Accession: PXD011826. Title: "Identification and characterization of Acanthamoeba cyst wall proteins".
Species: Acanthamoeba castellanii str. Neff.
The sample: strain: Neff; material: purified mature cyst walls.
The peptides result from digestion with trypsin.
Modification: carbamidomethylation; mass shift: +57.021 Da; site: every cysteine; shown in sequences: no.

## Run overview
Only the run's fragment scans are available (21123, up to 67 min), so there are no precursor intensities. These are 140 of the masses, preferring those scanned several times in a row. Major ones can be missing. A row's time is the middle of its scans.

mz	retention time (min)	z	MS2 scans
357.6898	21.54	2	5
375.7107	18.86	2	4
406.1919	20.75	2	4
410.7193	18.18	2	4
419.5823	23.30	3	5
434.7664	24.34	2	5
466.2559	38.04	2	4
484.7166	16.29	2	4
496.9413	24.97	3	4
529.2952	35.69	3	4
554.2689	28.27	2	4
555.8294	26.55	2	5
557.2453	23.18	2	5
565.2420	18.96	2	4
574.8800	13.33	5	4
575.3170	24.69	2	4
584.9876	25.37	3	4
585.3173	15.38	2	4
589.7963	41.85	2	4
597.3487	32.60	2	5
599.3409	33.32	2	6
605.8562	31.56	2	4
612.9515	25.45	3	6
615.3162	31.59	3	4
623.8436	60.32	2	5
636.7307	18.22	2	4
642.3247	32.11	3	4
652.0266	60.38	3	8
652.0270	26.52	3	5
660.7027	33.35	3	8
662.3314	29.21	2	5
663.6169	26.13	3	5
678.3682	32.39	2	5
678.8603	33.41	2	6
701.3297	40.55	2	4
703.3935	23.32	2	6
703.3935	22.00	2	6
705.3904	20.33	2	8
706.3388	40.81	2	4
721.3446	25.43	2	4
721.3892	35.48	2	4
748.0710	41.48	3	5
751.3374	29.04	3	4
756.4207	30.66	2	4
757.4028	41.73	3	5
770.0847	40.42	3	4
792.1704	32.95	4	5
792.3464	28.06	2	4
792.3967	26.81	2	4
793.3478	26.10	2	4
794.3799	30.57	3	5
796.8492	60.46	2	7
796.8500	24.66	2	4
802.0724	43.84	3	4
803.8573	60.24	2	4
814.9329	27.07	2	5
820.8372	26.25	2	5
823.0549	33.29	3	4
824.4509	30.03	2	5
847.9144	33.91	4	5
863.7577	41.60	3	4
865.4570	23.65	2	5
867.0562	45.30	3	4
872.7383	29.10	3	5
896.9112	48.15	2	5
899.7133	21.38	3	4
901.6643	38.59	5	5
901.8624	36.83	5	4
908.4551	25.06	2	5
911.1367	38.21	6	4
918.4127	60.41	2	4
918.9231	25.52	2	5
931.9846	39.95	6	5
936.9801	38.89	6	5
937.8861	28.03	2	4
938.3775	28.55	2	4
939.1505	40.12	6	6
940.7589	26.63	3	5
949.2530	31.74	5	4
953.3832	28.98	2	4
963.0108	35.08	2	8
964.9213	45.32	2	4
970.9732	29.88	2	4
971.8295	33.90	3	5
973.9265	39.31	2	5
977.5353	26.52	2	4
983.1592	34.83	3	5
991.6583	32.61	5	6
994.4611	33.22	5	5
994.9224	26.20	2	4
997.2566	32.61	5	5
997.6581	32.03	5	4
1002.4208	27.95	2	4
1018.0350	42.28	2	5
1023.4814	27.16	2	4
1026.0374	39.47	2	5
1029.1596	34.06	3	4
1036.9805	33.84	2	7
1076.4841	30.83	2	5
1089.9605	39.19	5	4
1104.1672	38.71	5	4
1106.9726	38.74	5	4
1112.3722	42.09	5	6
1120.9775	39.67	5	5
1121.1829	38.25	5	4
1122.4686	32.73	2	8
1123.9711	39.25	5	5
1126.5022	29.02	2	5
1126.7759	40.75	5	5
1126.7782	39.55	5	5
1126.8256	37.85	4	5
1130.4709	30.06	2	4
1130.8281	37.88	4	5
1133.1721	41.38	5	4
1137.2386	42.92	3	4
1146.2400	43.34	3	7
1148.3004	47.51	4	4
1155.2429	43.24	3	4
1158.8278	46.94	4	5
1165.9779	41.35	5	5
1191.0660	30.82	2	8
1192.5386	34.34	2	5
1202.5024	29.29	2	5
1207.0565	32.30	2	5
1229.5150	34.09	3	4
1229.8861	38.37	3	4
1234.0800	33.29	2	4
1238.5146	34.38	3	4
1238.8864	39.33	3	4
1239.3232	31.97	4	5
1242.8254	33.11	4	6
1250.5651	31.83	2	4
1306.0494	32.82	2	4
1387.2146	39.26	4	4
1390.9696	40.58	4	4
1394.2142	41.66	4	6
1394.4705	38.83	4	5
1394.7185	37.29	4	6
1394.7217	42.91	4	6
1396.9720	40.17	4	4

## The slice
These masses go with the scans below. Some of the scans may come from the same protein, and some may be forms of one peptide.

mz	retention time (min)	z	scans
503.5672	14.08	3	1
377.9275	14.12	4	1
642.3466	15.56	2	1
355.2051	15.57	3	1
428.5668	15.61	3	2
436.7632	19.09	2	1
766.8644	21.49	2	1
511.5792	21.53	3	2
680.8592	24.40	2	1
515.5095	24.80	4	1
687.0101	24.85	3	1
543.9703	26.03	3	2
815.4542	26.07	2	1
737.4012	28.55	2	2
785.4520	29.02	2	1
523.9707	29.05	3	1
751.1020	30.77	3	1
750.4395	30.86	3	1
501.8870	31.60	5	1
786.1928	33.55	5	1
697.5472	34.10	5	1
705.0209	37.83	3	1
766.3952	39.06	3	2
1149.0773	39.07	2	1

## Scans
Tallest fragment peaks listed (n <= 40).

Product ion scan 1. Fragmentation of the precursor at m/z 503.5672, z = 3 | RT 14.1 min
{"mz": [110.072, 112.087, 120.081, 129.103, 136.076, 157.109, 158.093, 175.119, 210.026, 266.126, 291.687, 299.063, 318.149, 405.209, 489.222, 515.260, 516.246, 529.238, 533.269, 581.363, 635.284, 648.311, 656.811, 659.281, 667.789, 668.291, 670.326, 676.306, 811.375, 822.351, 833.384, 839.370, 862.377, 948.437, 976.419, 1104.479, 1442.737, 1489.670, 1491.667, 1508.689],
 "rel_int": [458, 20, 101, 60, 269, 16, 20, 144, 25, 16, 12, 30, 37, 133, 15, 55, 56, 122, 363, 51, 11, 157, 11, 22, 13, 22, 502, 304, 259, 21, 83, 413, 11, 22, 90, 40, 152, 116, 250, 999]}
Top hit: REEGGFYHQTER (0.99)
From: Hsp20/alpha crystallin superfamily protein (ACA1_323370, L8H320)
Peak labels: immonium H (110.07) | immonium R-NH3 (112.09) | immonium F (120.08) | immonium Y (136.08) | y1-H2O (157.11) | y1-NH3 (158.09) | y1 (175.12) | internal HQ (266.13) | y3 (405.21) | y4-H2O (515.26) | y4-NH3 (516.25) | b5 (529.24) | y4 (533.27) | a6 (648.31) | b6-NH3 (659.28) | b11++ (667.79) | y11-NH3++ (668.29) | y5 (670.33) | b6 (676.31) | a7 (811.38) | b7-NH3 (822.35) | y6 (833.38) | b7 (839.37) | a8 (948.44) | b8 (976.42) | b9 (1104.48) | precursor (1508.69)

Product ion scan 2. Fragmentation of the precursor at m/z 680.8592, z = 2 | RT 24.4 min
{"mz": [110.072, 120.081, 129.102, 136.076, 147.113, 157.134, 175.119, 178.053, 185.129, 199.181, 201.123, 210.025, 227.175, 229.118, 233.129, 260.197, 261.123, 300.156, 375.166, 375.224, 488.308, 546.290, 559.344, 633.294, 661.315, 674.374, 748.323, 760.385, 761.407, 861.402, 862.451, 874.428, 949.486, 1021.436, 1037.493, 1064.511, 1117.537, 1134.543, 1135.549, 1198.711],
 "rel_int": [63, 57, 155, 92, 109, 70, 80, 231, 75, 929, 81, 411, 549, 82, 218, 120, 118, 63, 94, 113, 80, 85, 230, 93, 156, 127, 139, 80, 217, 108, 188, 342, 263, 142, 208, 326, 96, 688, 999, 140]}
Top hit: LLPYNVDADNVK (0.99)
From: Hsp20/alpha crystallin superfamily protein (ACA1_323370, L8H320)
Peak labels: y1-H2O (129.10) | immonium Y (136.08) | y1 (147.11) | a2 (199.18) | b2 (227.18) | internal PYN (375.17) | y5 (546.29) | y6 (661.32) | y7 (760.39) | y8 (874.43) | y9 (1037.49) | y10 (1134.54)

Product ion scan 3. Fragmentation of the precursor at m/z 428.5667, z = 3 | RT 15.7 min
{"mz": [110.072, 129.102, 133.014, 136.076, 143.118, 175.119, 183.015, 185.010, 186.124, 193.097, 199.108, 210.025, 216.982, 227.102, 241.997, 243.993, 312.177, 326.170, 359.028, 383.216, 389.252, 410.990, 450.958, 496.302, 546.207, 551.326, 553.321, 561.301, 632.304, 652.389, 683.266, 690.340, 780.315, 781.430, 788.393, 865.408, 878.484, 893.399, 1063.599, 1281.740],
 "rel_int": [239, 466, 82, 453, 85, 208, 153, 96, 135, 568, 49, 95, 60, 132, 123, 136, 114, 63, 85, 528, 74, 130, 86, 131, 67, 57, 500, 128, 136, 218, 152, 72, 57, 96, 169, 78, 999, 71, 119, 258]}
Top hit: GYGKPEVGIAHR (0.99)
From: Hsp20/alpha crystallin superfamily protein (ACA1_323370, L8H320)
Peak labels: immonium H (110.07) | immonium Y (136.08) | y1 (175.12) | internal GK (186.12) | a2 (193.10) | internal PE-CO (199.11) | internal PE (227.10) | y2 (312.18) | internal PEV (326.17) | y3 (383.22) | y4 (496.30) | y5 (553.32) | b6 (632.30) | y6 (652.39) | y7 (781.43) | b8 (788.39) | y8 (878.48) | y10 (1063.60)

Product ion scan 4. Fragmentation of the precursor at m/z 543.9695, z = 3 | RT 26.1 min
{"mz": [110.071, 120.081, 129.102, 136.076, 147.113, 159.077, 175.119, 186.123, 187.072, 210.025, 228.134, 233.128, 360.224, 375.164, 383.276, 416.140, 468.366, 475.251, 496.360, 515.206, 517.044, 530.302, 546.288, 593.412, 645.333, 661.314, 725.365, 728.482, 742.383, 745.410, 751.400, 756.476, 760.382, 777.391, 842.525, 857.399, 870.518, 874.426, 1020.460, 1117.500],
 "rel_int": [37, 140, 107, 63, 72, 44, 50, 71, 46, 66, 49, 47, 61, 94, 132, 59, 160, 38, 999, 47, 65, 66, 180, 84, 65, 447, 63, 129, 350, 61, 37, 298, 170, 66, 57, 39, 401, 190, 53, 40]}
Compared with scan 2, the neutral mass is about 269.18 Da heavier. Shared peaks include that scan's y1, y5, y6, y7 and y8. Shifted by that mass: that scan's b2 to 496.36 (b4 here).
Top hit: RILLPYNVDADNVK (0.99)
From: Hsp20/alpha crystallin superfamily protein (ACA1_323370, L8H320)
Peak labels: y1-H2O (129.10) | immonium Y (136.08) | y1 (147.11) | internal DA-CO (159.08) | internal DA (187.07) | y3 (360.22) | internal PYN (375.16) | b3 (383.28) | internal DADN (416.14) | a4 (468.37) | y4 (475.25) | b4 (496.36) | y5 (546.29) | b5 (593.41) | y6 (661.31) | a6 (728.48) | b6 (756.48) | y7 (760.38) | a7 (842.53) | y8-NH3 (857.40) | b7 (870.52) | y8 (874.43) | y9-NH3 (1020.46)

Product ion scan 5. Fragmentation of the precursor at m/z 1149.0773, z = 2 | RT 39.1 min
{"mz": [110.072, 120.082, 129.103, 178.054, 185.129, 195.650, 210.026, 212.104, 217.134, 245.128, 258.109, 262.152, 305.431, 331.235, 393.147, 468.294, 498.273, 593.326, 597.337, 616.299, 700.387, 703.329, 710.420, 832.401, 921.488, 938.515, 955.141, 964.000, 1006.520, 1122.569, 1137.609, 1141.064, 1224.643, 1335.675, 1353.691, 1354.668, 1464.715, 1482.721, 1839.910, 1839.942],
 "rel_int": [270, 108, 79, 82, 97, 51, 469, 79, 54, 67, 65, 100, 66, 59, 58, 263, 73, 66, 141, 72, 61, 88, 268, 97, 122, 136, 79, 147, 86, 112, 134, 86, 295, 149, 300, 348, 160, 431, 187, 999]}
Top hit: LAADSPFLEESAQEVLEHLAK (0.90)
From: CBS domain containing protein (ACA1_195240, L8H5D8)
Peak labels: immonium H (110.07) | immonium F (120.08) | y1-H2O (129.10) | b2 (185.13) | internal PF-CO (217.13) | internal PF (245.13) | internal QE (258.11) | y3 (331.24) | y4 (468.29) | y5 (597.34) | internal PFLEE (616.30) | internal PFLEES (703.33) | y6 (710.42) | y8-NH3 (921.49) | y8 (938.52) | y17++ (964.00) | y10 (1137.61) | y11 (1224.64) | y12-H2O (1335.68) | y12 (1353.69) | y13-H2O (1464.72) | y13 (1482.72) | y16 (1839.94)

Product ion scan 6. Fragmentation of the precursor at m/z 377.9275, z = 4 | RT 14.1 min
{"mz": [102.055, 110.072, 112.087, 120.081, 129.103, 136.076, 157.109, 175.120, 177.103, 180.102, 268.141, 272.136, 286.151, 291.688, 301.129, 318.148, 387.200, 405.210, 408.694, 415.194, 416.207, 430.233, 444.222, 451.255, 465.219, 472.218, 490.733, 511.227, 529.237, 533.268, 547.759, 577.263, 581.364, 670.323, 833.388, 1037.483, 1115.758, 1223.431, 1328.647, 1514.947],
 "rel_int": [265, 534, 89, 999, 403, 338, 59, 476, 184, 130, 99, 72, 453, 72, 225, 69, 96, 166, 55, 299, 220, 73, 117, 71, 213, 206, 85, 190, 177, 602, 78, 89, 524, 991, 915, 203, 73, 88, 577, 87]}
The same neutral mass as scan 1, in a different charge state and at about the same time. Shared peaks include that scan's b5, y1, y3, y4, y5 and y6.
Top hit: REEGGFYHQTER (0.99)
From: Hsp20/alpha crystallin superfamily protein (ACA1_323370, L8H320)
Peak labels: immonium E (102.06) | immonium H (110.07) | immonium R-NH3 (112.09) | immonium F (120.08) | immonium Y (136.08) | y1-H2O (157.11) | y1 (175.12) | b2-H2O (268.14) | b2 (286.15) | internal YH (301.13) | a3 (387.20) | y3 (405.21) | b3 (415.19) | a4 (444.22) | b4 (472.22) | y7++ (490.73) | b5-H2O (511.23) | b5 (529.24) | y4 (533.27) | y9++ (547.76) | y5 (670.32) | y6 (833.39) | y8 (1037.48)

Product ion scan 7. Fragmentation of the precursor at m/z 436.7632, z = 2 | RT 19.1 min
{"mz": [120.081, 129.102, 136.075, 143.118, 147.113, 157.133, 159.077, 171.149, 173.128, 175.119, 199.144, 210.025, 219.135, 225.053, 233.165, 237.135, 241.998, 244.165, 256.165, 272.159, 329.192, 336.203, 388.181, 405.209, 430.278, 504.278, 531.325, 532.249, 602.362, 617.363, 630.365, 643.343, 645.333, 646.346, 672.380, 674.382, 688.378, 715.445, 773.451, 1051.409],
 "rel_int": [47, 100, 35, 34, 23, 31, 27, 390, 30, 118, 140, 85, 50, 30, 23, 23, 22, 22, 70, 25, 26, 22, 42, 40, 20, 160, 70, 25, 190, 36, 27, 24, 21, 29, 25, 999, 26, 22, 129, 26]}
Top hit: VVGIVTER (0.99)
From: CBS domain containing protein (ACA1_195240, L8H5D8)
Peak labels: a2 (171.15) | y1 (175.12) | b2 (199.14) | b3 (256.17) | y3-NH3 (388.18) | y3 (405.21) | y4 (504.28) | y5 (617.36) | y6 (674.38) | y7 (773.45)

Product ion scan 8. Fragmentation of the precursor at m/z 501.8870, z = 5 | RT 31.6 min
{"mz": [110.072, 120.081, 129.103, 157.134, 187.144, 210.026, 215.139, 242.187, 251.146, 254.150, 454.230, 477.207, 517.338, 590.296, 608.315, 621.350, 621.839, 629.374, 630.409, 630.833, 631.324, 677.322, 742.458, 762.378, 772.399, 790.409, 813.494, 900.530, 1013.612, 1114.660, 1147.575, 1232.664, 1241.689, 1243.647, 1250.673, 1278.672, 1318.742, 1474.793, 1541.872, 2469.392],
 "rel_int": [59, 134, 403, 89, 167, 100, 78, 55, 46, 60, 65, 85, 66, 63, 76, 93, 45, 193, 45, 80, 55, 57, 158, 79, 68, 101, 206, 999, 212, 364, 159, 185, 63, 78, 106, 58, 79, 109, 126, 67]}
Top hit: EDIHLSIKDNLLTLSALKPQTR (0.90)
From: Hsp20/alpha crystallin superfamily protein (ACA1_323370, L8H320)
Peak labels: immonium H (110.07) | internal LT-CO (187.14) | internal LT (215.14) | internal IK (242.19) | y4++ (251.15) | b4-H2O (477.21) | b5-H2O (590.30) | y5 (629.37) | b11-H2O++ (630.83) | b11-NH3++ (631.32) | b6-H2O (677.32) | y6 (742.46) | b7-H2O (790.41) | y7 (813.49) | y8 (900.53) | y9 (1013.61) | y10 (1114.66) | b10-H2O (1147.58) | a11 (1250.67) | b11 (1278.67) | b13-H2O (1474.79)

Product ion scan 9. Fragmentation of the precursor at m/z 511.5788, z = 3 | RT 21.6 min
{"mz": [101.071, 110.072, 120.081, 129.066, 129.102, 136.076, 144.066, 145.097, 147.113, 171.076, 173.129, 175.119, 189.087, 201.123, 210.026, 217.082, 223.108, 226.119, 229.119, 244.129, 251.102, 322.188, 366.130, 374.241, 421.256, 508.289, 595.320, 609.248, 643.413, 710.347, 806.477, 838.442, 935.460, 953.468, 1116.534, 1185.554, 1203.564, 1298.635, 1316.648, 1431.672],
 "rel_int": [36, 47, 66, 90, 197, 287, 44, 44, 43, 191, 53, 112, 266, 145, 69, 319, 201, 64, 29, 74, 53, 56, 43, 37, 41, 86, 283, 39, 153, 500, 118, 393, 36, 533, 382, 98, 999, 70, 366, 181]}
Top hit: TDISYDKDSSVFR (0.99)
From: Hsp20/alpha crystallin superfamily protein (ACA1_323370, L8H320)
Peak labels: immonium F (120.08) | immonium Y (136.08) | internal IS-CO (173.13) | y1 (175.12) | a2 (189.09) | internal IS (201.12) | b2 (217.08) | internal SY-CO (223.11) | internal DI (229.12) | internal DK (244.13) | internal SY (251.10) | y2 (322.19) | internal SYD (366.13) | y3 (421.26) | y4 (508.29) | y5 (595.32) | y6 (710.35) | y7 (838.44) | y8-H2O (935.46) | y8 (953.47) | y9 (1116.53) | y10-H2O (1185.55) | y10 (1203.56) | y11-H2O (1298.64) | y11 (1316.65) | y12 (1431.67)

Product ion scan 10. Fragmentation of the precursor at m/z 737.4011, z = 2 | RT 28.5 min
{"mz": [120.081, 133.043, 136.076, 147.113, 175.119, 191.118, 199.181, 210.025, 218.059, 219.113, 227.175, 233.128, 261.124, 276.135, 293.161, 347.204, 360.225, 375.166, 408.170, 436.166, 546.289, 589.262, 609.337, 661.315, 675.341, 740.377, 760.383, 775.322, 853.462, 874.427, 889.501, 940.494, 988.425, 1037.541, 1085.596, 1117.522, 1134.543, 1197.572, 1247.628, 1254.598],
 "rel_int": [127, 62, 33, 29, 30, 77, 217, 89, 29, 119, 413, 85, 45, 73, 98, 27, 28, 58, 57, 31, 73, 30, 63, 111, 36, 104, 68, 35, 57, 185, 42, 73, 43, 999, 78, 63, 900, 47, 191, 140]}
Compared with scan 2, the neutral mass is about 113.08 Da heavier. The peaks in common include that scan's b2, y1, y5, y6, y7, y8 and y10.
Top hit: ILLPYNVDADNVK (0.99)
From: Hsp20/alpha crystallin superfamily protein (ACA1_323370, L8H320)
Peak labels: immonium Y (136.08) | y1 (147.11) | a2 (199.18) | b2 (227.18) | internal PY-CO (233.13) | internal PY (261.12) | y3 (360.23) | internal PYN (375.17) | y5 (546.29) | internal PYNVD (589.26) | y6 (661.32) | y7 (760.38) | y8 (874.43) | y10-NH3 (1117.52) | y10 (1134.54) | y11 (1247.63)

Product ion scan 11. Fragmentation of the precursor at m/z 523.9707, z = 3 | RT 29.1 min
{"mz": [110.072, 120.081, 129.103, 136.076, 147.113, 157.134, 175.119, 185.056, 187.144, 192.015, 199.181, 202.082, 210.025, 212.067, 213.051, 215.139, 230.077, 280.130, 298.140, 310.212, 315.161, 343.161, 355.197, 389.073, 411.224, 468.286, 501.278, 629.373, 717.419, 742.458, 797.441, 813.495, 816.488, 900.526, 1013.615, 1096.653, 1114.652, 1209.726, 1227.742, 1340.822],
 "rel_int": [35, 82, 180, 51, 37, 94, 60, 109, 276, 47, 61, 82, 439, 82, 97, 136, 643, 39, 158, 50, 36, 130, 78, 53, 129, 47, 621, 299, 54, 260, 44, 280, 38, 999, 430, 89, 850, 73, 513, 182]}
Compared with scan 8, this peptide measures about 935.51 Da lighter. Shared peaks include that scan's y5, y6, y7, y8, y9 and y10. Moved by the same mass: that scan's b11 to 343.16 (b3 here).
Top hit: DNLLTLSALKPQTR (0.99)
From: Hsp20/alpha crystallin superfamily protein (ACA1_323370, L8H320)
Peak labels: y1 (175.12) | internal LT-CO (187.14) | a2 (202.08) | b2-H2O (212.07) | b2-NH3 (213.05) | internal LT (215.14) | b2 (230.08) | b3 (343.16) | y4 (501.28) | y5 (629.37) | y6 (742.46) | y7 (813.50) | y8 (900.53) | y9 (1013.62) | y10-H2O (1096.65) | y10 (1114.65) | y11-H2O (1209.73) | y11 (1227.74) | y12 (1340.82)

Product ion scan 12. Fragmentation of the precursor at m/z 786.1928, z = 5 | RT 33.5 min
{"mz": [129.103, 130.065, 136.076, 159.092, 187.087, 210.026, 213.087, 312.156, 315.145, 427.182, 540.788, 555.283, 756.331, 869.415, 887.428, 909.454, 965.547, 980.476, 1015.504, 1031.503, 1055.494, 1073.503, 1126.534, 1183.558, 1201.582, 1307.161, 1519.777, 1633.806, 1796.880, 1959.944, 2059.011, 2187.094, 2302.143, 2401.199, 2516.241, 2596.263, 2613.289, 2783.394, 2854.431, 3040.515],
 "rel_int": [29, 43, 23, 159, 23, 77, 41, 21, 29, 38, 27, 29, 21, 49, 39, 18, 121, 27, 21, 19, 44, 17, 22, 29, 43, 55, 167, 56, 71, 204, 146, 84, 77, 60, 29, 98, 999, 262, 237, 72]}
Top hit: EWKDQSLWAGLPDVDKVYYNPNIDDHTLWRPR (0.99)
From: Hsp20/alpha crystallin superfamily protein (ACA1_323370, L8H320)
Peak labels: immonium Y (136.08) | immonium W (159.09) | internal PD (213.09) | internal PDV (312.16) | internal WAG (315.15) | internal PDVD (427.18) | y8++ (540.79) | b6-H2O (756.33) | b7-H2O (869.42) | b7 (887.43) | y22+++ (909.45) | y7 (965.55) | y15++ (980.48) | b8-H2O (1055.49) | b8 (1073.50) | b9-H2O (1126.53) | b10-H2O (1183.56) | b10 (1201.58) | y21++ (1307.16) | y12 (1519.78) | y13 (1633.81) | y14 (1796.88) | y15 (1959.94) | y16 (2059.01) | y17 (2187.09) | y18 (2302.14) | y19 (2401.20) | y20 (2516.24) | y21-NH3 (2596.26) | y21 (2613.29) | y23 (2783.39) | y24 (2854.43) | y25 (3040.52)

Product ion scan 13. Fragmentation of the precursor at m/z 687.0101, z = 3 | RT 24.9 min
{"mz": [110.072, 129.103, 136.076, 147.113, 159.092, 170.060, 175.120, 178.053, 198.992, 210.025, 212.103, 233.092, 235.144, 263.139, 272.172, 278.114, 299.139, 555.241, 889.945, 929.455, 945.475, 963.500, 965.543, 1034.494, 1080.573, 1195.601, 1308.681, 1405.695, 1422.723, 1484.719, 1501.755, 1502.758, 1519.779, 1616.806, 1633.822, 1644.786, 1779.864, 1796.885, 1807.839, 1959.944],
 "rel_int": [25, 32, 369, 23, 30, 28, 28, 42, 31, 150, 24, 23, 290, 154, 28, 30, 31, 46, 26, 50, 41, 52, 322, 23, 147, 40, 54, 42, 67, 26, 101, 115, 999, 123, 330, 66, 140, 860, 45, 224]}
Against scan 12, the neutral mass is about 1867.92 Da lighter. Shared peaks include scan 12's y7, y12, y13, y14 and y15.
Top hit: VYYNPNIDDHTLWRPR (0.99)
From: Hsp20/alpha crystallin superfamily protein (ACA1_323370, L8H320)
Peak labels: immonium H (110.07) | immonium Y (136.08) | immonium W (159.09) | y1 (175.12) | internal NP (212.10) | a2 (235.14) | b2 (263.14) | y2 (272.17) | internal YN (278.11) | internal PNIDD (555.24) | y14-H2O++ (889.95) | y7 (965.54) | y8 (1080.57) | y9 (1195.60) | y10 (1308.68) | y11-NH3 (1405.70) | y11 (1422.72) | y12-H2O (1501.76) | y12-NH3 (1502.76) | y12 (1519.78) | y13-NH3 (1616.81) | y13 (1633.82) | y14-NH3 (1779.86) | y14 (1796.89) | y15 (1959.94)

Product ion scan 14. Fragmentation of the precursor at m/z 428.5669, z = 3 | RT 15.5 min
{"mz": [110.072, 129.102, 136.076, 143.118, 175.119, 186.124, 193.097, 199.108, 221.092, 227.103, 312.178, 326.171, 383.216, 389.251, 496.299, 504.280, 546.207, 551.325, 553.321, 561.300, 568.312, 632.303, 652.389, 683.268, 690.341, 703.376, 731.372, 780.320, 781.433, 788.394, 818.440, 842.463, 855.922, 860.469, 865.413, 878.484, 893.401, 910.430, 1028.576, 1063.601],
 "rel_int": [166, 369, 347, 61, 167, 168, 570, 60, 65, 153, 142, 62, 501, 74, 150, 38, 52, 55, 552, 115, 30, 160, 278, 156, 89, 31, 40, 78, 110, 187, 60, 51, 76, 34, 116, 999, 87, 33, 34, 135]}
Same precursor as scan 3 and at about the same time. The peaks in common include that scan's y2, y3, y4, y5, y6, y7, y8 and y10.
Top hit: GYGKPEVGIAHR (0.99)
From: Hsp20/alpha crystallin superfamily protein (ACA1_323370, L8H320)
Peak labels: immonium H (110.07) | immonium Y (136.08) | y1 (175.12) | internal GK (186.12) | a2 (193.10) | internal PE-CO (199.11) | b2 (221.09) | internal PE (227.10) | y2 (312.18) | internal PEV (326.17) | y3 (383.22) | y4 (496.30) | y5 (553.32) | b6 (632.30) | y6 (652.39) | a7 (703.38) | b7 (731.37) | y7 (781.43) | b8 (788.39) | y8-H2O (860.47) | y8 (878.48) | y10 (1063.60)

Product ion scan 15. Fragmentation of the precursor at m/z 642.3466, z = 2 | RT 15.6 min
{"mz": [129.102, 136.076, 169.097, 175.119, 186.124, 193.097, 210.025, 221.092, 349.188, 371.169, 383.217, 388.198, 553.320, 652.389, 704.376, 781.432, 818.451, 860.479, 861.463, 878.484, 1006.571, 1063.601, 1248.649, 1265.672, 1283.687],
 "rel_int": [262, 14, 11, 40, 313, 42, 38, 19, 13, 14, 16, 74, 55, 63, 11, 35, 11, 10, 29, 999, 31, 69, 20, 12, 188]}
The same neutral mass as scan 14, at another charge and at about the same time. The peaks in common include that scan's b2, y1, y3, y5, y6, y7, y8 and y10.
Top hit: GYGKPEVGIAHR (0.99)
From: Hsp20/alpha crystallin superfamily protein (ACA1_323370, L8H320)
Peak labels: immonium Y (136.08) | y1 (175.12) | internal GK (186.12) | a2 (193.10) | b2 (221.09) | internal YGK (349.19) | y3 (383.22) | b4-H2O (388.20) | y5 (553.32) | y6 (652.39) | y7 (781.43) | y8-H2O (860.48) | y8-NH3 (861.46) | y8 (878.48) | y9 (1006.57) | y10 (1063.60) | precursor (1283.69)

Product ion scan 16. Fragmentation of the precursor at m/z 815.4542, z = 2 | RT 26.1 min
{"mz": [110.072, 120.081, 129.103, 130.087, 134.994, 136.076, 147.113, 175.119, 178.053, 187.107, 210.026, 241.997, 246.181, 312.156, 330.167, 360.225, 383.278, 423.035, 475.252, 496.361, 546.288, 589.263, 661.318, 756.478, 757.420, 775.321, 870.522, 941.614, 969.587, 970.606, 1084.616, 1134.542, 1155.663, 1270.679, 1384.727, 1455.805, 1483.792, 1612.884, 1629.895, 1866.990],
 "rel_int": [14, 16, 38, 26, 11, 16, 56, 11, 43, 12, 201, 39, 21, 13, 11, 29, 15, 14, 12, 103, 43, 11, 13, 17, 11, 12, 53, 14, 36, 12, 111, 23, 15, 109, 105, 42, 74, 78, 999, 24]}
The same neutral mass as scan 4, at another charge and at about the same time. The peaks in common include scan 4's b4, b6, b7, y1, y3, y4, y5 and y6.
Top hit: RILLPYNVDADNVK (0.99)
From: Hsp20/alpha crystallin superfamily protein (ACA1_323370, L8H320)
Peak labels: y1-H2O (129.10) | y1-NH3 (130.09) | immonium Y (136.08) | y1 (147.11) | y2 (246.18) | y3 (360.23) | b3 (383.28) | y4 (475.25) | b4 (496.36) | y5 (546.29) | internal PYNVD (589.26) | y6 (661.32) | b6 (756.48) | b7 (870.52) | b8 (969.59) | b9 (1084.62) | y10 (1134.54) | b10 (1155.66) | b11 (1270.68) | b12 (1384.73) | a13 (1455.81) | b13 (1483.79) | precursor (1629.90)

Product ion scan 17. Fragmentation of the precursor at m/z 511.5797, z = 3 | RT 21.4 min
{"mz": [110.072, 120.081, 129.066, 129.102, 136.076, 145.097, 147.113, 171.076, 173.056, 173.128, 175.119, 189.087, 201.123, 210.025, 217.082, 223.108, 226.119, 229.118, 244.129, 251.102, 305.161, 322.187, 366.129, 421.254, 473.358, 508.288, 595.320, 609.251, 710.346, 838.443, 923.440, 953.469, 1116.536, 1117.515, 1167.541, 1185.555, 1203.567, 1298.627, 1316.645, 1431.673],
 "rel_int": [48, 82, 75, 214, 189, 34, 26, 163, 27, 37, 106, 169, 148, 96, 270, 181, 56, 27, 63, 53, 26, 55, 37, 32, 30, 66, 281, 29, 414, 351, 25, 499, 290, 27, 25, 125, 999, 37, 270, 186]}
Same precursor as scan 9 and at about the same time. The peaks in common include that scan's y5, y6, y7, y8, y9, y10, y11 and y12.
Top hit: TDISYDKDSSVFR (0.99)
From: Hsp20/alpha crystallin superfamily protein (ACA1_323370, L8H320)
Peak labels: immonium F (120.08) | immonium Y (136.08) | internal IS-CO (173.13) | y1 (175.12) | a2 (189.09) | internal IS (201.12) | b2 (217.08) | internal SY-CO (223.11) | internal DI (229.12) | internal DK (244.13) | internal SY (251.10) | y2-NH3 (305.16) | y2 (322.19) | internal SYD (366.13) | y3 (421.25) | y4 (508.29) | y5 (595.32) | y6 (710.35) | y7 (838.44) | y8 (953.47) | y9 (1116.54) | y10-H2O (1185.56) | y10 (1203.57) | y11-H2O (1298.63) | y11 (1316.65) | y12 (1431.67)

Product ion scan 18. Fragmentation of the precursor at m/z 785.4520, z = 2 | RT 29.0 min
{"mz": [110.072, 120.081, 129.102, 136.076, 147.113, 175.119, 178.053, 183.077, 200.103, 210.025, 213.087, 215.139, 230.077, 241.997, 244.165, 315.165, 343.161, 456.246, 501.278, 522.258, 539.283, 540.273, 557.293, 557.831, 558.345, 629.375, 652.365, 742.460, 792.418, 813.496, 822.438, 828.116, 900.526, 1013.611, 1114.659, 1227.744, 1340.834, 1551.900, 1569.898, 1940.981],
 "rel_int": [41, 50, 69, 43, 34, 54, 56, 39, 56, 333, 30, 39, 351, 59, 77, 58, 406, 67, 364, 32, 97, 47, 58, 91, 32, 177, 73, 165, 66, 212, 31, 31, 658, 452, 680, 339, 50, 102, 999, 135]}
The same neutral mass as scan 11, in a different charge state and at about the same time. Shared peaks include that scan's y5, y6, y7, y8, y9, y10, y11 and y12.
Top hit: DNLLTLSALKPQTR (0.99)
From: Hsp20/alpha crystallin superfamily protein (ACA1_323370, L8H320)
Peak labels: y1 (175.12) | internal LT (215.14) | b2 (230.08) | a3 (315.17) | b3 (343.16) | b4 (456.25) | y4 (501.28) | b5-H2O (539.28) | b5 (557.29) | y10++ (557.83) | y5 (629.38) | b6-H2O (652.37) | y6 (742.46) | y7 (813.50) | y8 (900.53) | y9 (1013.61) | y10 (1114.66) | y11 (1227.74) | y12 (1340.83) | precursor (1569.90)

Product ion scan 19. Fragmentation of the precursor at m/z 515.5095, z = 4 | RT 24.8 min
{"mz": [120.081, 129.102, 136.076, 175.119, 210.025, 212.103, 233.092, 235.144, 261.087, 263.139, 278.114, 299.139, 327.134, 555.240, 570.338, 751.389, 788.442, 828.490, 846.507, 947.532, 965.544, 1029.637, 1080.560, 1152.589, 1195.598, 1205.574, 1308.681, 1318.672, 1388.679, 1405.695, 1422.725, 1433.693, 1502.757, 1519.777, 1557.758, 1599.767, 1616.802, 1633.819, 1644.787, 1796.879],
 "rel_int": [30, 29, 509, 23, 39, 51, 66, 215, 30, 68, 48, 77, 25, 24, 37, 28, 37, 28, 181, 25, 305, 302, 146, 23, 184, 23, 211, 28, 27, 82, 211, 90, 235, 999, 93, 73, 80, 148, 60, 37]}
Same neutral mass as scan 13, at another charge and at about the same time. Recurring here: that scan's y7, y8, y9, y10, y11, y12, y13 and y14.
Top hit: VYYNPNIDDHTLWRPR (0.99)
From: Hsp20/alpha crystallin superfamily protein (ACA1_323370, L8H320)
Peak labels: immonium Y (136.08) | y1 (175.12) | internal NP (212.10) | a2 (235.14) | b2 (263.14) | internal YN (278.11) | internal YY-CO (299.14) | internal YY (327.13) | internal PNIDD (555.24) | y12-H2O++ (751.39) | y6 (828.49) | y7-H2O (947.53) | y7 (965.54) | y8 (1080.56) | y9 (1195.60) | y10 (1308.68) | y11-NH3 (1405.70) | y11 (1422.73) | y12-NH3 (1502.76) | y12 (1519.78) | y13-NH3 (1616.80) | y13 (1633.82) | y14 (1796.88)

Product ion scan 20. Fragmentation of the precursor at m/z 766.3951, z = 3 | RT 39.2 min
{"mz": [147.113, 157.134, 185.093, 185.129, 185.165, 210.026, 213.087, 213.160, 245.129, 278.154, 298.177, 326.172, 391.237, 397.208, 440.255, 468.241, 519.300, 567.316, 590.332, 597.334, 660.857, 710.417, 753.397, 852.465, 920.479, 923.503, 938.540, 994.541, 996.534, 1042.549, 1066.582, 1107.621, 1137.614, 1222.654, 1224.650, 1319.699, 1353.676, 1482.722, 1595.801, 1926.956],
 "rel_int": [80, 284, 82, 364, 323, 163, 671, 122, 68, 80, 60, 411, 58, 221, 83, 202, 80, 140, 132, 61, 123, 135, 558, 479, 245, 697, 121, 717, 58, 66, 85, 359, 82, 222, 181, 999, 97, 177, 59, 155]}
Same neutral mass as scan 5, at another charge and at about the same time. Shared peaks include that scan's b2, y5, y6, y10, y11, y12 and y13.
Top hit: LAADSPFLEESAQEVLEHLAK (0.99)
From: CBS domain containing protein (ACA1_195240, L8H5D8)
Peak labels: y1 (147.11) | a2 (157.13) | b2 (185.13) | y5 (597.33) | y6 (710.42) | y16++ (920.48) | y8 (938.54) | y9 (1066.58) | y10 (1137.61) | y11 (1224.65) | y12 (1353.68) | y13 (1482.72) | y14 (1595.80) | y17 (1926.96)

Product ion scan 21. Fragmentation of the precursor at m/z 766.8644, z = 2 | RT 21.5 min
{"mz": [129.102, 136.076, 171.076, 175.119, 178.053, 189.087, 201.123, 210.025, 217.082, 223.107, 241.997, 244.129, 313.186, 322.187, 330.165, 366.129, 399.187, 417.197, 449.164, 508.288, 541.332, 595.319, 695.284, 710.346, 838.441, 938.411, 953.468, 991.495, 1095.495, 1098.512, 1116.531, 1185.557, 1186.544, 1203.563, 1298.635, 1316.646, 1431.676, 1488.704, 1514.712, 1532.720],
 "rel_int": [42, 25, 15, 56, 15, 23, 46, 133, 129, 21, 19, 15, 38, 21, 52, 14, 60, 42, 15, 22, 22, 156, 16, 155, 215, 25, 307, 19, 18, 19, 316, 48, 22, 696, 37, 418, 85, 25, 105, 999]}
The same neutral mass as scan 9, in a different charge state and at about the same time. Recurring here: scan 9's y5, y6, y7, y8, y9, y10, y11 and y12.
Top hit: TDISYDKDSSVFR (0.99)
From: Hsp20/alpha crystallin superfamily protein (ACA1_323370, L8H320)
Peak labels: immonium Y (136.08) | y1 (175.12) | a2 (189.09) | internal IS (201.12) | b2 (217.08) | internal DK (244.13) | y2 (322.19) | b3 (330.17) | internal SYD (366.13) | b4-H2O (399.19) | b4 (417.20) | y4 (508.29) | y5 (595.32) | b6 (695.28) | y6 (710.35) | y7 (838.44) | b8 (938.41) | y8 (953.47) | y9-H2O (1098.51) | y9 (1116.53) | y10-H2O (1185.56) | y10-NH3 (1186.54) | y10 (1203.56) | y11-H2O (1298.64) | y11 (1316.65) | y12 (1431.68) | precursor (1532.72)

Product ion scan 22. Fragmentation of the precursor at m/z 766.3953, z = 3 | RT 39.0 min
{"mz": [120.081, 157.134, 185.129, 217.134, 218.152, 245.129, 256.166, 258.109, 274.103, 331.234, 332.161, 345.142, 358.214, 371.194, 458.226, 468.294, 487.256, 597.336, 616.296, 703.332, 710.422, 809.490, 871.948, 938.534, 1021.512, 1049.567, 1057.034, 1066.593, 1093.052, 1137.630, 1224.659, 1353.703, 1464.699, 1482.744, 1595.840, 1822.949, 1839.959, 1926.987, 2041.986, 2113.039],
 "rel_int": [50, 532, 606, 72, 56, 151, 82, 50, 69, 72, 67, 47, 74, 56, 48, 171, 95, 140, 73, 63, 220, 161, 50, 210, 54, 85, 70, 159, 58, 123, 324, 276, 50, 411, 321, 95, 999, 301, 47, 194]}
The same precursor as scan 20 and at about the same time. Recurring here: that scan's y6, y8, y9, y10, y11, y12, y13 and y17.
Top hit: LAADSPFLEESAQEVLEHLAK (0.99)
From: CBS domain containing protein (ACA1_195240, L8H5D8)
Peak labels: immonium F (120.08) | a2 (157.13) | b2 (185.13) | internal PF-CO (217.13) | y2 (218.15) | internal PF (245.13) | b3 (256.17) | internal QE (258.11) | internal ADS (274.10) | y3 (331.23) | internal SPF (332.16) | internal AADS (345.14) | internal PFL (358.21) | b4 (371.19) | b5 (458.23) | y4 (468.29) | internal PFLE (487.26) | y5 (597.34) | internal PFLEE (616.30) | internal PFLEES (703.33) | y6 (710.42) | y7 (809.49) | y15++ (871.95) | y8 (938.53) | y18++ (1021.51) | y9-NH3 (1049.57) | y19++ (1057.03) | y9 (1066.59) | y10 (1137.63) | y11 (1224.66) | y12 (1353.70) | y13 (1482.74) | y14 (1595.84) | y16 (1839.96) | y17 (1926.99) | y19 (2113.04)

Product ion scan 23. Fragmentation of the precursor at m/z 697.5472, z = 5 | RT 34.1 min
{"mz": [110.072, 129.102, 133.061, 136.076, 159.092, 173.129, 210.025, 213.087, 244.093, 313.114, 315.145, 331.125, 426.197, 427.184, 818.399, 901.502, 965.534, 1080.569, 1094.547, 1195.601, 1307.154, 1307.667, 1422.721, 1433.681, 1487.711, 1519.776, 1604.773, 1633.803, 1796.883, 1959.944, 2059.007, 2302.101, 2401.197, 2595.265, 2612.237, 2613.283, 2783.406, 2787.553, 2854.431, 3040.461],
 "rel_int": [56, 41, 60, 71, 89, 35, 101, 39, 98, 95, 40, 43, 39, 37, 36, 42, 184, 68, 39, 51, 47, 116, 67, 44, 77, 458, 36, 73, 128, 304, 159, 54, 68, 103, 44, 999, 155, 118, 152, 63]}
Relative to scan 12, this peptide measures about 443.23 Da lighter. The peaks in common include scan 12's y15, y16, y19, y21, y21++, y23, y24 and y25.
Top hit: DQSLWAGLPDVDKVYYNPNIDDHTLWRPR (0.99)
From: Hsp20/alpha crystallin superfamily protein (ACA1_323370, L8H320)
Peak labels: immonium H (110.07) | immonium Y (136.08) | immonium W (159.09) | internal PD (213.09) | b2 (244.09) | b3-H2O (313.11) | internal WAG (315.15) | b3 (331.13) | b4-H2O (426.20) | b4-NH3 (427.18) | y7 (965.53) | y8 (1080.57) | y9 (1195.60) | y21++ (1307.15) | y21++ isotope (1307.67) | y11 (1422.72) | y12 (1519.78) | y13 (1633.80) | y14 (1796.88) | y15 (1959.94) | y16 (2059.01) | y19 (2401.20) | y21-H2O (2595.27) | y21 (2613.28) | y23 (2783.41) | y24 (2854.43) | y25 (3040.46)

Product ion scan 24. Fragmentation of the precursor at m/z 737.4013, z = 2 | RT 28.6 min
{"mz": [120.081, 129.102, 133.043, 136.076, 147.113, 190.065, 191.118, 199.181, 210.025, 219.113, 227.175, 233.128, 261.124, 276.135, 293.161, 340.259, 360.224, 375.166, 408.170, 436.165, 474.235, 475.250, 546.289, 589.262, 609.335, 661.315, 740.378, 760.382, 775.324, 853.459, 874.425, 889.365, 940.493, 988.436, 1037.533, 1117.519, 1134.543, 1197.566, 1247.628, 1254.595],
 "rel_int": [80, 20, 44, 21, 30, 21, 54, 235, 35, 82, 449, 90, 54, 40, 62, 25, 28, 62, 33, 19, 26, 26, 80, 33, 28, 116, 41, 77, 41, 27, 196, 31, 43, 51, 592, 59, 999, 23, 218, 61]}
The same precursor as scan 10 and at about the same time. Recurring here: that scan's y1, y3, y5, y6, y7, y8, y10 and y11.
Top hit: ILLPYNVDADNVK (0.99)
From: Hsp20/alpha crystallin superfamily protein (ACA1_323370, L8H320)
Peak labels: y1-H2O (129.10) | immonium Y (136.08) | y1 (147.11) | a2 (199.18) | b2 (227.18) | internal PY-CO (233.13) | internal PY (261.12) | b3 (340.26) | y3 (360.22) | internal PYN (375.17) | internal PYNV (474.24) | y4 (475.25) | y5 (546.29) | internal PYNVD (589.26) | y6 (661.32) | y7 (760.38) | y8 (874.43) | y10-NH3 (1117.52) | y10 (1134.54) | y11 (1247.63)

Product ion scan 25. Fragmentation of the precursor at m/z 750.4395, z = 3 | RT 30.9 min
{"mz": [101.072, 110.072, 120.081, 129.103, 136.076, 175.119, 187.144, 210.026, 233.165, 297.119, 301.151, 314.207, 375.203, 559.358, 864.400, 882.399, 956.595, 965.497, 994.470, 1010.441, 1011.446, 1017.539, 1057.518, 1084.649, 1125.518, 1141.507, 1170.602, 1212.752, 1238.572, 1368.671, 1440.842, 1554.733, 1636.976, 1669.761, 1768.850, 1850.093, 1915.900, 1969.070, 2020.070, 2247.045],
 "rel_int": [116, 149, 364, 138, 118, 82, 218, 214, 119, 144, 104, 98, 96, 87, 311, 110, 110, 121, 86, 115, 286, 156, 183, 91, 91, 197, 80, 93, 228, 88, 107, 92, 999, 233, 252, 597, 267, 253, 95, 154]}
Top hit: VSNVGGVPVLDKQGQLVGIITR (0.90)
From: CBS domain containing protein (ACA1_195240, L8H5D8)
Peak labels: immonium Q (101.07) | y1 (175.12) | b3 (301.15) | y5 (559.36) | y9 (956.60) | y10 (1084.65) | y11 (1212.75) | y15 (1636.98) | y18 (1850.09)
Probably mixed in: IDHAVGNVHNLIEQIDYVAK, charge 3, m/z 750.06; its peaks: y8 (965.50) | b10 (1057.52) | b11 (1170.60) | y18 (2020.07)

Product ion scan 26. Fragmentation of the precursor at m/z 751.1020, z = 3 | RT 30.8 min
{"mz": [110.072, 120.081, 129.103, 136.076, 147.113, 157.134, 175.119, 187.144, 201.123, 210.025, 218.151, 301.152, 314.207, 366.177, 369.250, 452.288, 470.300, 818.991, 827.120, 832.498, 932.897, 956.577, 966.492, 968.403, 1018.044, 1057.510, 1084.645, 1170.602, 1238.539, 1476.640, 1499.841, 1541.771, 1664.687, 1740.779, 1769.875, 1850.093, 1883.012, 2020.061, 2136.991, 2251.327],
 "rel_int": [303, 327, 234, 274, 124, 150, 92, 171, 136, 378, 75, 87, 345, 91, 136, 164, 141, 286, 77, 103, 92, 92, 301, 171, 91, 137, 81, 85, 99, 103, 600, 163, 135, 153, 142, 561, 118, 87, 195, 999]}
Top hit: VSNVGGVPVLDKQGQLVGIITR isolated at M+2 (0.65); alternatively VSN(deam)VGGVPVLDKQGQLVGIITR isolated at M+1 (0.10)
From: CBS domain containing protein (ACA1_195240, L8H5D8), if the peptide is right
Peak labels (best match): y1 (175.12) | b3 (301.15) | y15++ (818.99) | y9 (956.58) | y10 (1084.65) | y18 (1850.09)

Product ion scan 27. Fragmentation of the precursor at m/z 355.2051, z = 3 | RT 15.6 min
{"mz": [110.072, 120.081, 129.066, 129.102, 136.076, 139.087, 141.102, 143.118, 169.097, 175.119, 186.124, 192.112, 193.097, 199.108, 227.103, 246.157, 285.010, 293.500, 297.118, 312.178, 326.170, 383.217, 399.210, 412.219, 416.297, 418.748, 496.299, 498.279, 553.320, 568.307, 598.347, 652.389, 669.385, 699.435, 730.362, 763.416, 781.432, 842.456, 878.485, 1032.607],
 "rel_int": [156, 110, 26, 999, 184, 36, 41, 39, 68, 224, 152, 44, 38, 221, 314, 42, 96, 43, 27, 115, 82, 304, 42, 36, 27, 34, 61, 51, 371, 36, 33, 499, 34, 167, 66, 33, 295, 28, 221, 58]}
Against scan 3, this peptide measures about 220.08 Da lighter. The peaks in common include scan 3's y1, y2, y3, y4, y5, y6, y7 and y8. Moved by the same mass: scan 3's b6 to 412.22 (b4 here), b8 to 568.31 (b6 here).
Top hit: GKPEVGIAHR (0.99)
From: Hsp20/alpha crystallin superfamily protein (ACA1_323370, L8H320)
Peak labels: immonium H (110.07) | b2-NH3 (169.10) | y1 (175.12) | b2 (186.12) | y3++ (192.11) | internal PE-CO (199.11) | internal PE (227.10) | y8+++ (293.50) | y2 (312.18) | internal PEV (326.17) | y3 (383.22) | b4 (412.22) | y4 (496.30) | y5 (553.32) | b6 (568.31) | y6 (652.39) | y7-H2O (763.42) | y7 (781.43) | y8 (878.49)

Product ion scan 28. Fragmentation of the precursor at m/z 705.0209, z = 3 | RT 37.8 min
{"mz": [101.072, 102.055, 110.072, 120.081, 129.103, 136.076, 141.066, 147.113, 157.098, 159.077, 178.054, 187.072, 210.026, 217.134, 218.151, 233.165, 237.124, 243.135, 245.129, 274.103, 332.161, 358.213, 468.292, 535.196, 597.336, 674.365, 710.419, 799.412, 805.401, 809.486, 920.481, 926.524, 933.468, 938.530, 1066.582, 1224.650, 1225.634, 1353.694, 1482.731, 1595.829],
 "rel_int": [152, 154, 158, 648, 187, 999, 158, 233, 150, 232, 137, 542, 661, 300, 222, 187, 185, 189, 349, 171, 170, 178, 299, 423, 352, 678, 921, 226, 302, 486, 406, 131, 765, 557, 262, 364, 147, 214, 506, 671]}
Compared with scan 5, this peptide measures about 184.10 Da lighter. The peaks in common include that scan's y4, y5, y6, y8, y11, y12 and y13.
Top hit: ADSPFLEESAQEVLEHLAK (0.99)
From: CBS domain containing protein (ACA1_195240, L8H5D8)
Peak labels: immonium Q (101.07) | immonium E (102.06) | immonium H (110.07) | immonium F (120.08) | y1-H2O (129.10) | y1 (147.11) | a2 (159.08) | b2 (187.07) | internal PF-CO (217.13) | y2 (218.15) | internal LE (243.14) | internal PF (245.13) | b3 (274.10) | internal SPF (332.16) | internal PFL (358.21) | y4 (468.29) | y5 (597.34) | y6 (710.42) | y7 (809.49) | y16++ (920.48) | y8 (938.53) | y9 (1066.58) | y11 (1224.65) | y12 (1353.69) | y13 (1482.73) | y14 (1595.83)

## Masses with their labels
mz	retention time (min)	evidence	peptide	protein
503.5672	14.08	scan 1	REEGGFYHQTER	Hsp20/alpha crystallin superfamily protein (L8H320)
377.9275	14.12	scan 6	REEGGFYHQTER	Hsp20/alpha crystallin superfamily protein (L8H320)
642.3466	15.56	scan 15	GYGKPEVGIAHR	Hsp20/alpha crystallin superfamily protein (L8H320)
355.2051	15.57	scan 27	GKPEVGIAHR	Hsp20/alpha crystallin superfamily protein (L8H320)
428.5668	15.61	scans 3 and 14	GYGKPEVGIAHR	Hsp20/alpha crystallin superfamily protein (L8H320)
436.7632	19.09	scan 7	VVGIVTER	CBS domain containing protein (L8H5D8)
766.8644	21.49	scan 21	TDISYDKDSSVFR	Hsp20/alpha crystallin superfamily protein (L8H320)
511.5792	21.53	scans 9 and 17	TDISYDKDSSVFR	Hsp20/alpha crystallin superfamily protein (L8H320)
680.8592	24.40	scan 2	LLPYNVDADNVK	Hsp20/alpha crystallin superfamily protein (L8H320)
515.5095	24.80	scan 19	VYYNPNIDDHTLWRPR	Hsp20/alpha crystallin superfamily protein (L8H320)
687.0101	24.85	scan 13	VYYNPNIDDHTLWRPR	Hsp20/alpha crystallin superfamily protein (L8H320)
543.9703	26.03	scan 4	RILLPYNVDADNVK	Hsp20/alpha crystallin superfamily protein (L8H320)
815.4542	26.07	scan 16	RILLPYNVDADNVK	Hsp20/alpha crystallin superfamily protein (L8H320)
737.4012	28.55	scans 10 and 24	ILLPYNVDADNVK	Hsp20/alpha crystallin superfamily protein (L8H320)
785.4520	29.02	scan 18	DNLLTLSALKPQTR	Hsp20/alpha crystallin superfamily protein (L8H320)
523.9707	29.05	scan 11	DNLLTLSALKPQTR	Hsp20/alpha crystallin superfamily protein (L8H320)
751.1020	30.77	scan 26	VSNVGGVPVLDKQGQLVGIITR isolated at M+2 (uncertain)	CBS domain containing protein (L8H5D8), if the peptide is right
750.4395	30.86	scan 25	VSNVGGVPVLDKQGQLVGIITR	CBS domain containing protein (L8H5D8)
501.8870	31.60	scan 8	EDIHLSIKDNLLTLSALKPQTR	Hsp20/alpha crystallin superfamily protein (L8H320)
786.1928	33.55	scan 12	EWKDQSLWAGLPDVDKVYYNPNIDDHTLWRPR	Hsp20/alpha crystallin superfamily protein (L8H320)
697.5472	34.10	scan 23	DQSLWAGLPDVDKVYYNPNIDDHTLWRPR	Hsp20/alpha crystallin superfamily protein (L8H320)
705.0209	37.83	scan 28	ADSPFLEESAQEVLEHLAK	CBS domain containing protein (L8H5D8)
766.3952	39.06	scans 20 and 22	LAADSPFLEESAQEVLEHLAK	CBS domain containing protein (L8H5D8)
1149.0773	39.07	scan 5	LAADSPFLEESAQEVLEHLAK	CBS domain containing protein (L8H5D8)

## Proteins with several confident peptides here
- Scans 1, 2, 3, 4, 6, 8, 9, 10, 11, 12, 13, 14, 15, 16, 17, 18, 19, 21, 23, 24 and 27: 12 peptides of Hsp20/alpha crystallin superfamily protein (ACA1_323370, L8H320). These scans cover residues 24-80, 103-136 and 144-157 of its 197 residues.
- Scans 5, 7, 20, 22, 25 and 28: 4 peptides of CBS domain containing protein (ACA1_195240, L8H5D8). These scans cover residues 50-57, 61-81 and 110-131 of its 151 residues. Scan 26 may belong here too.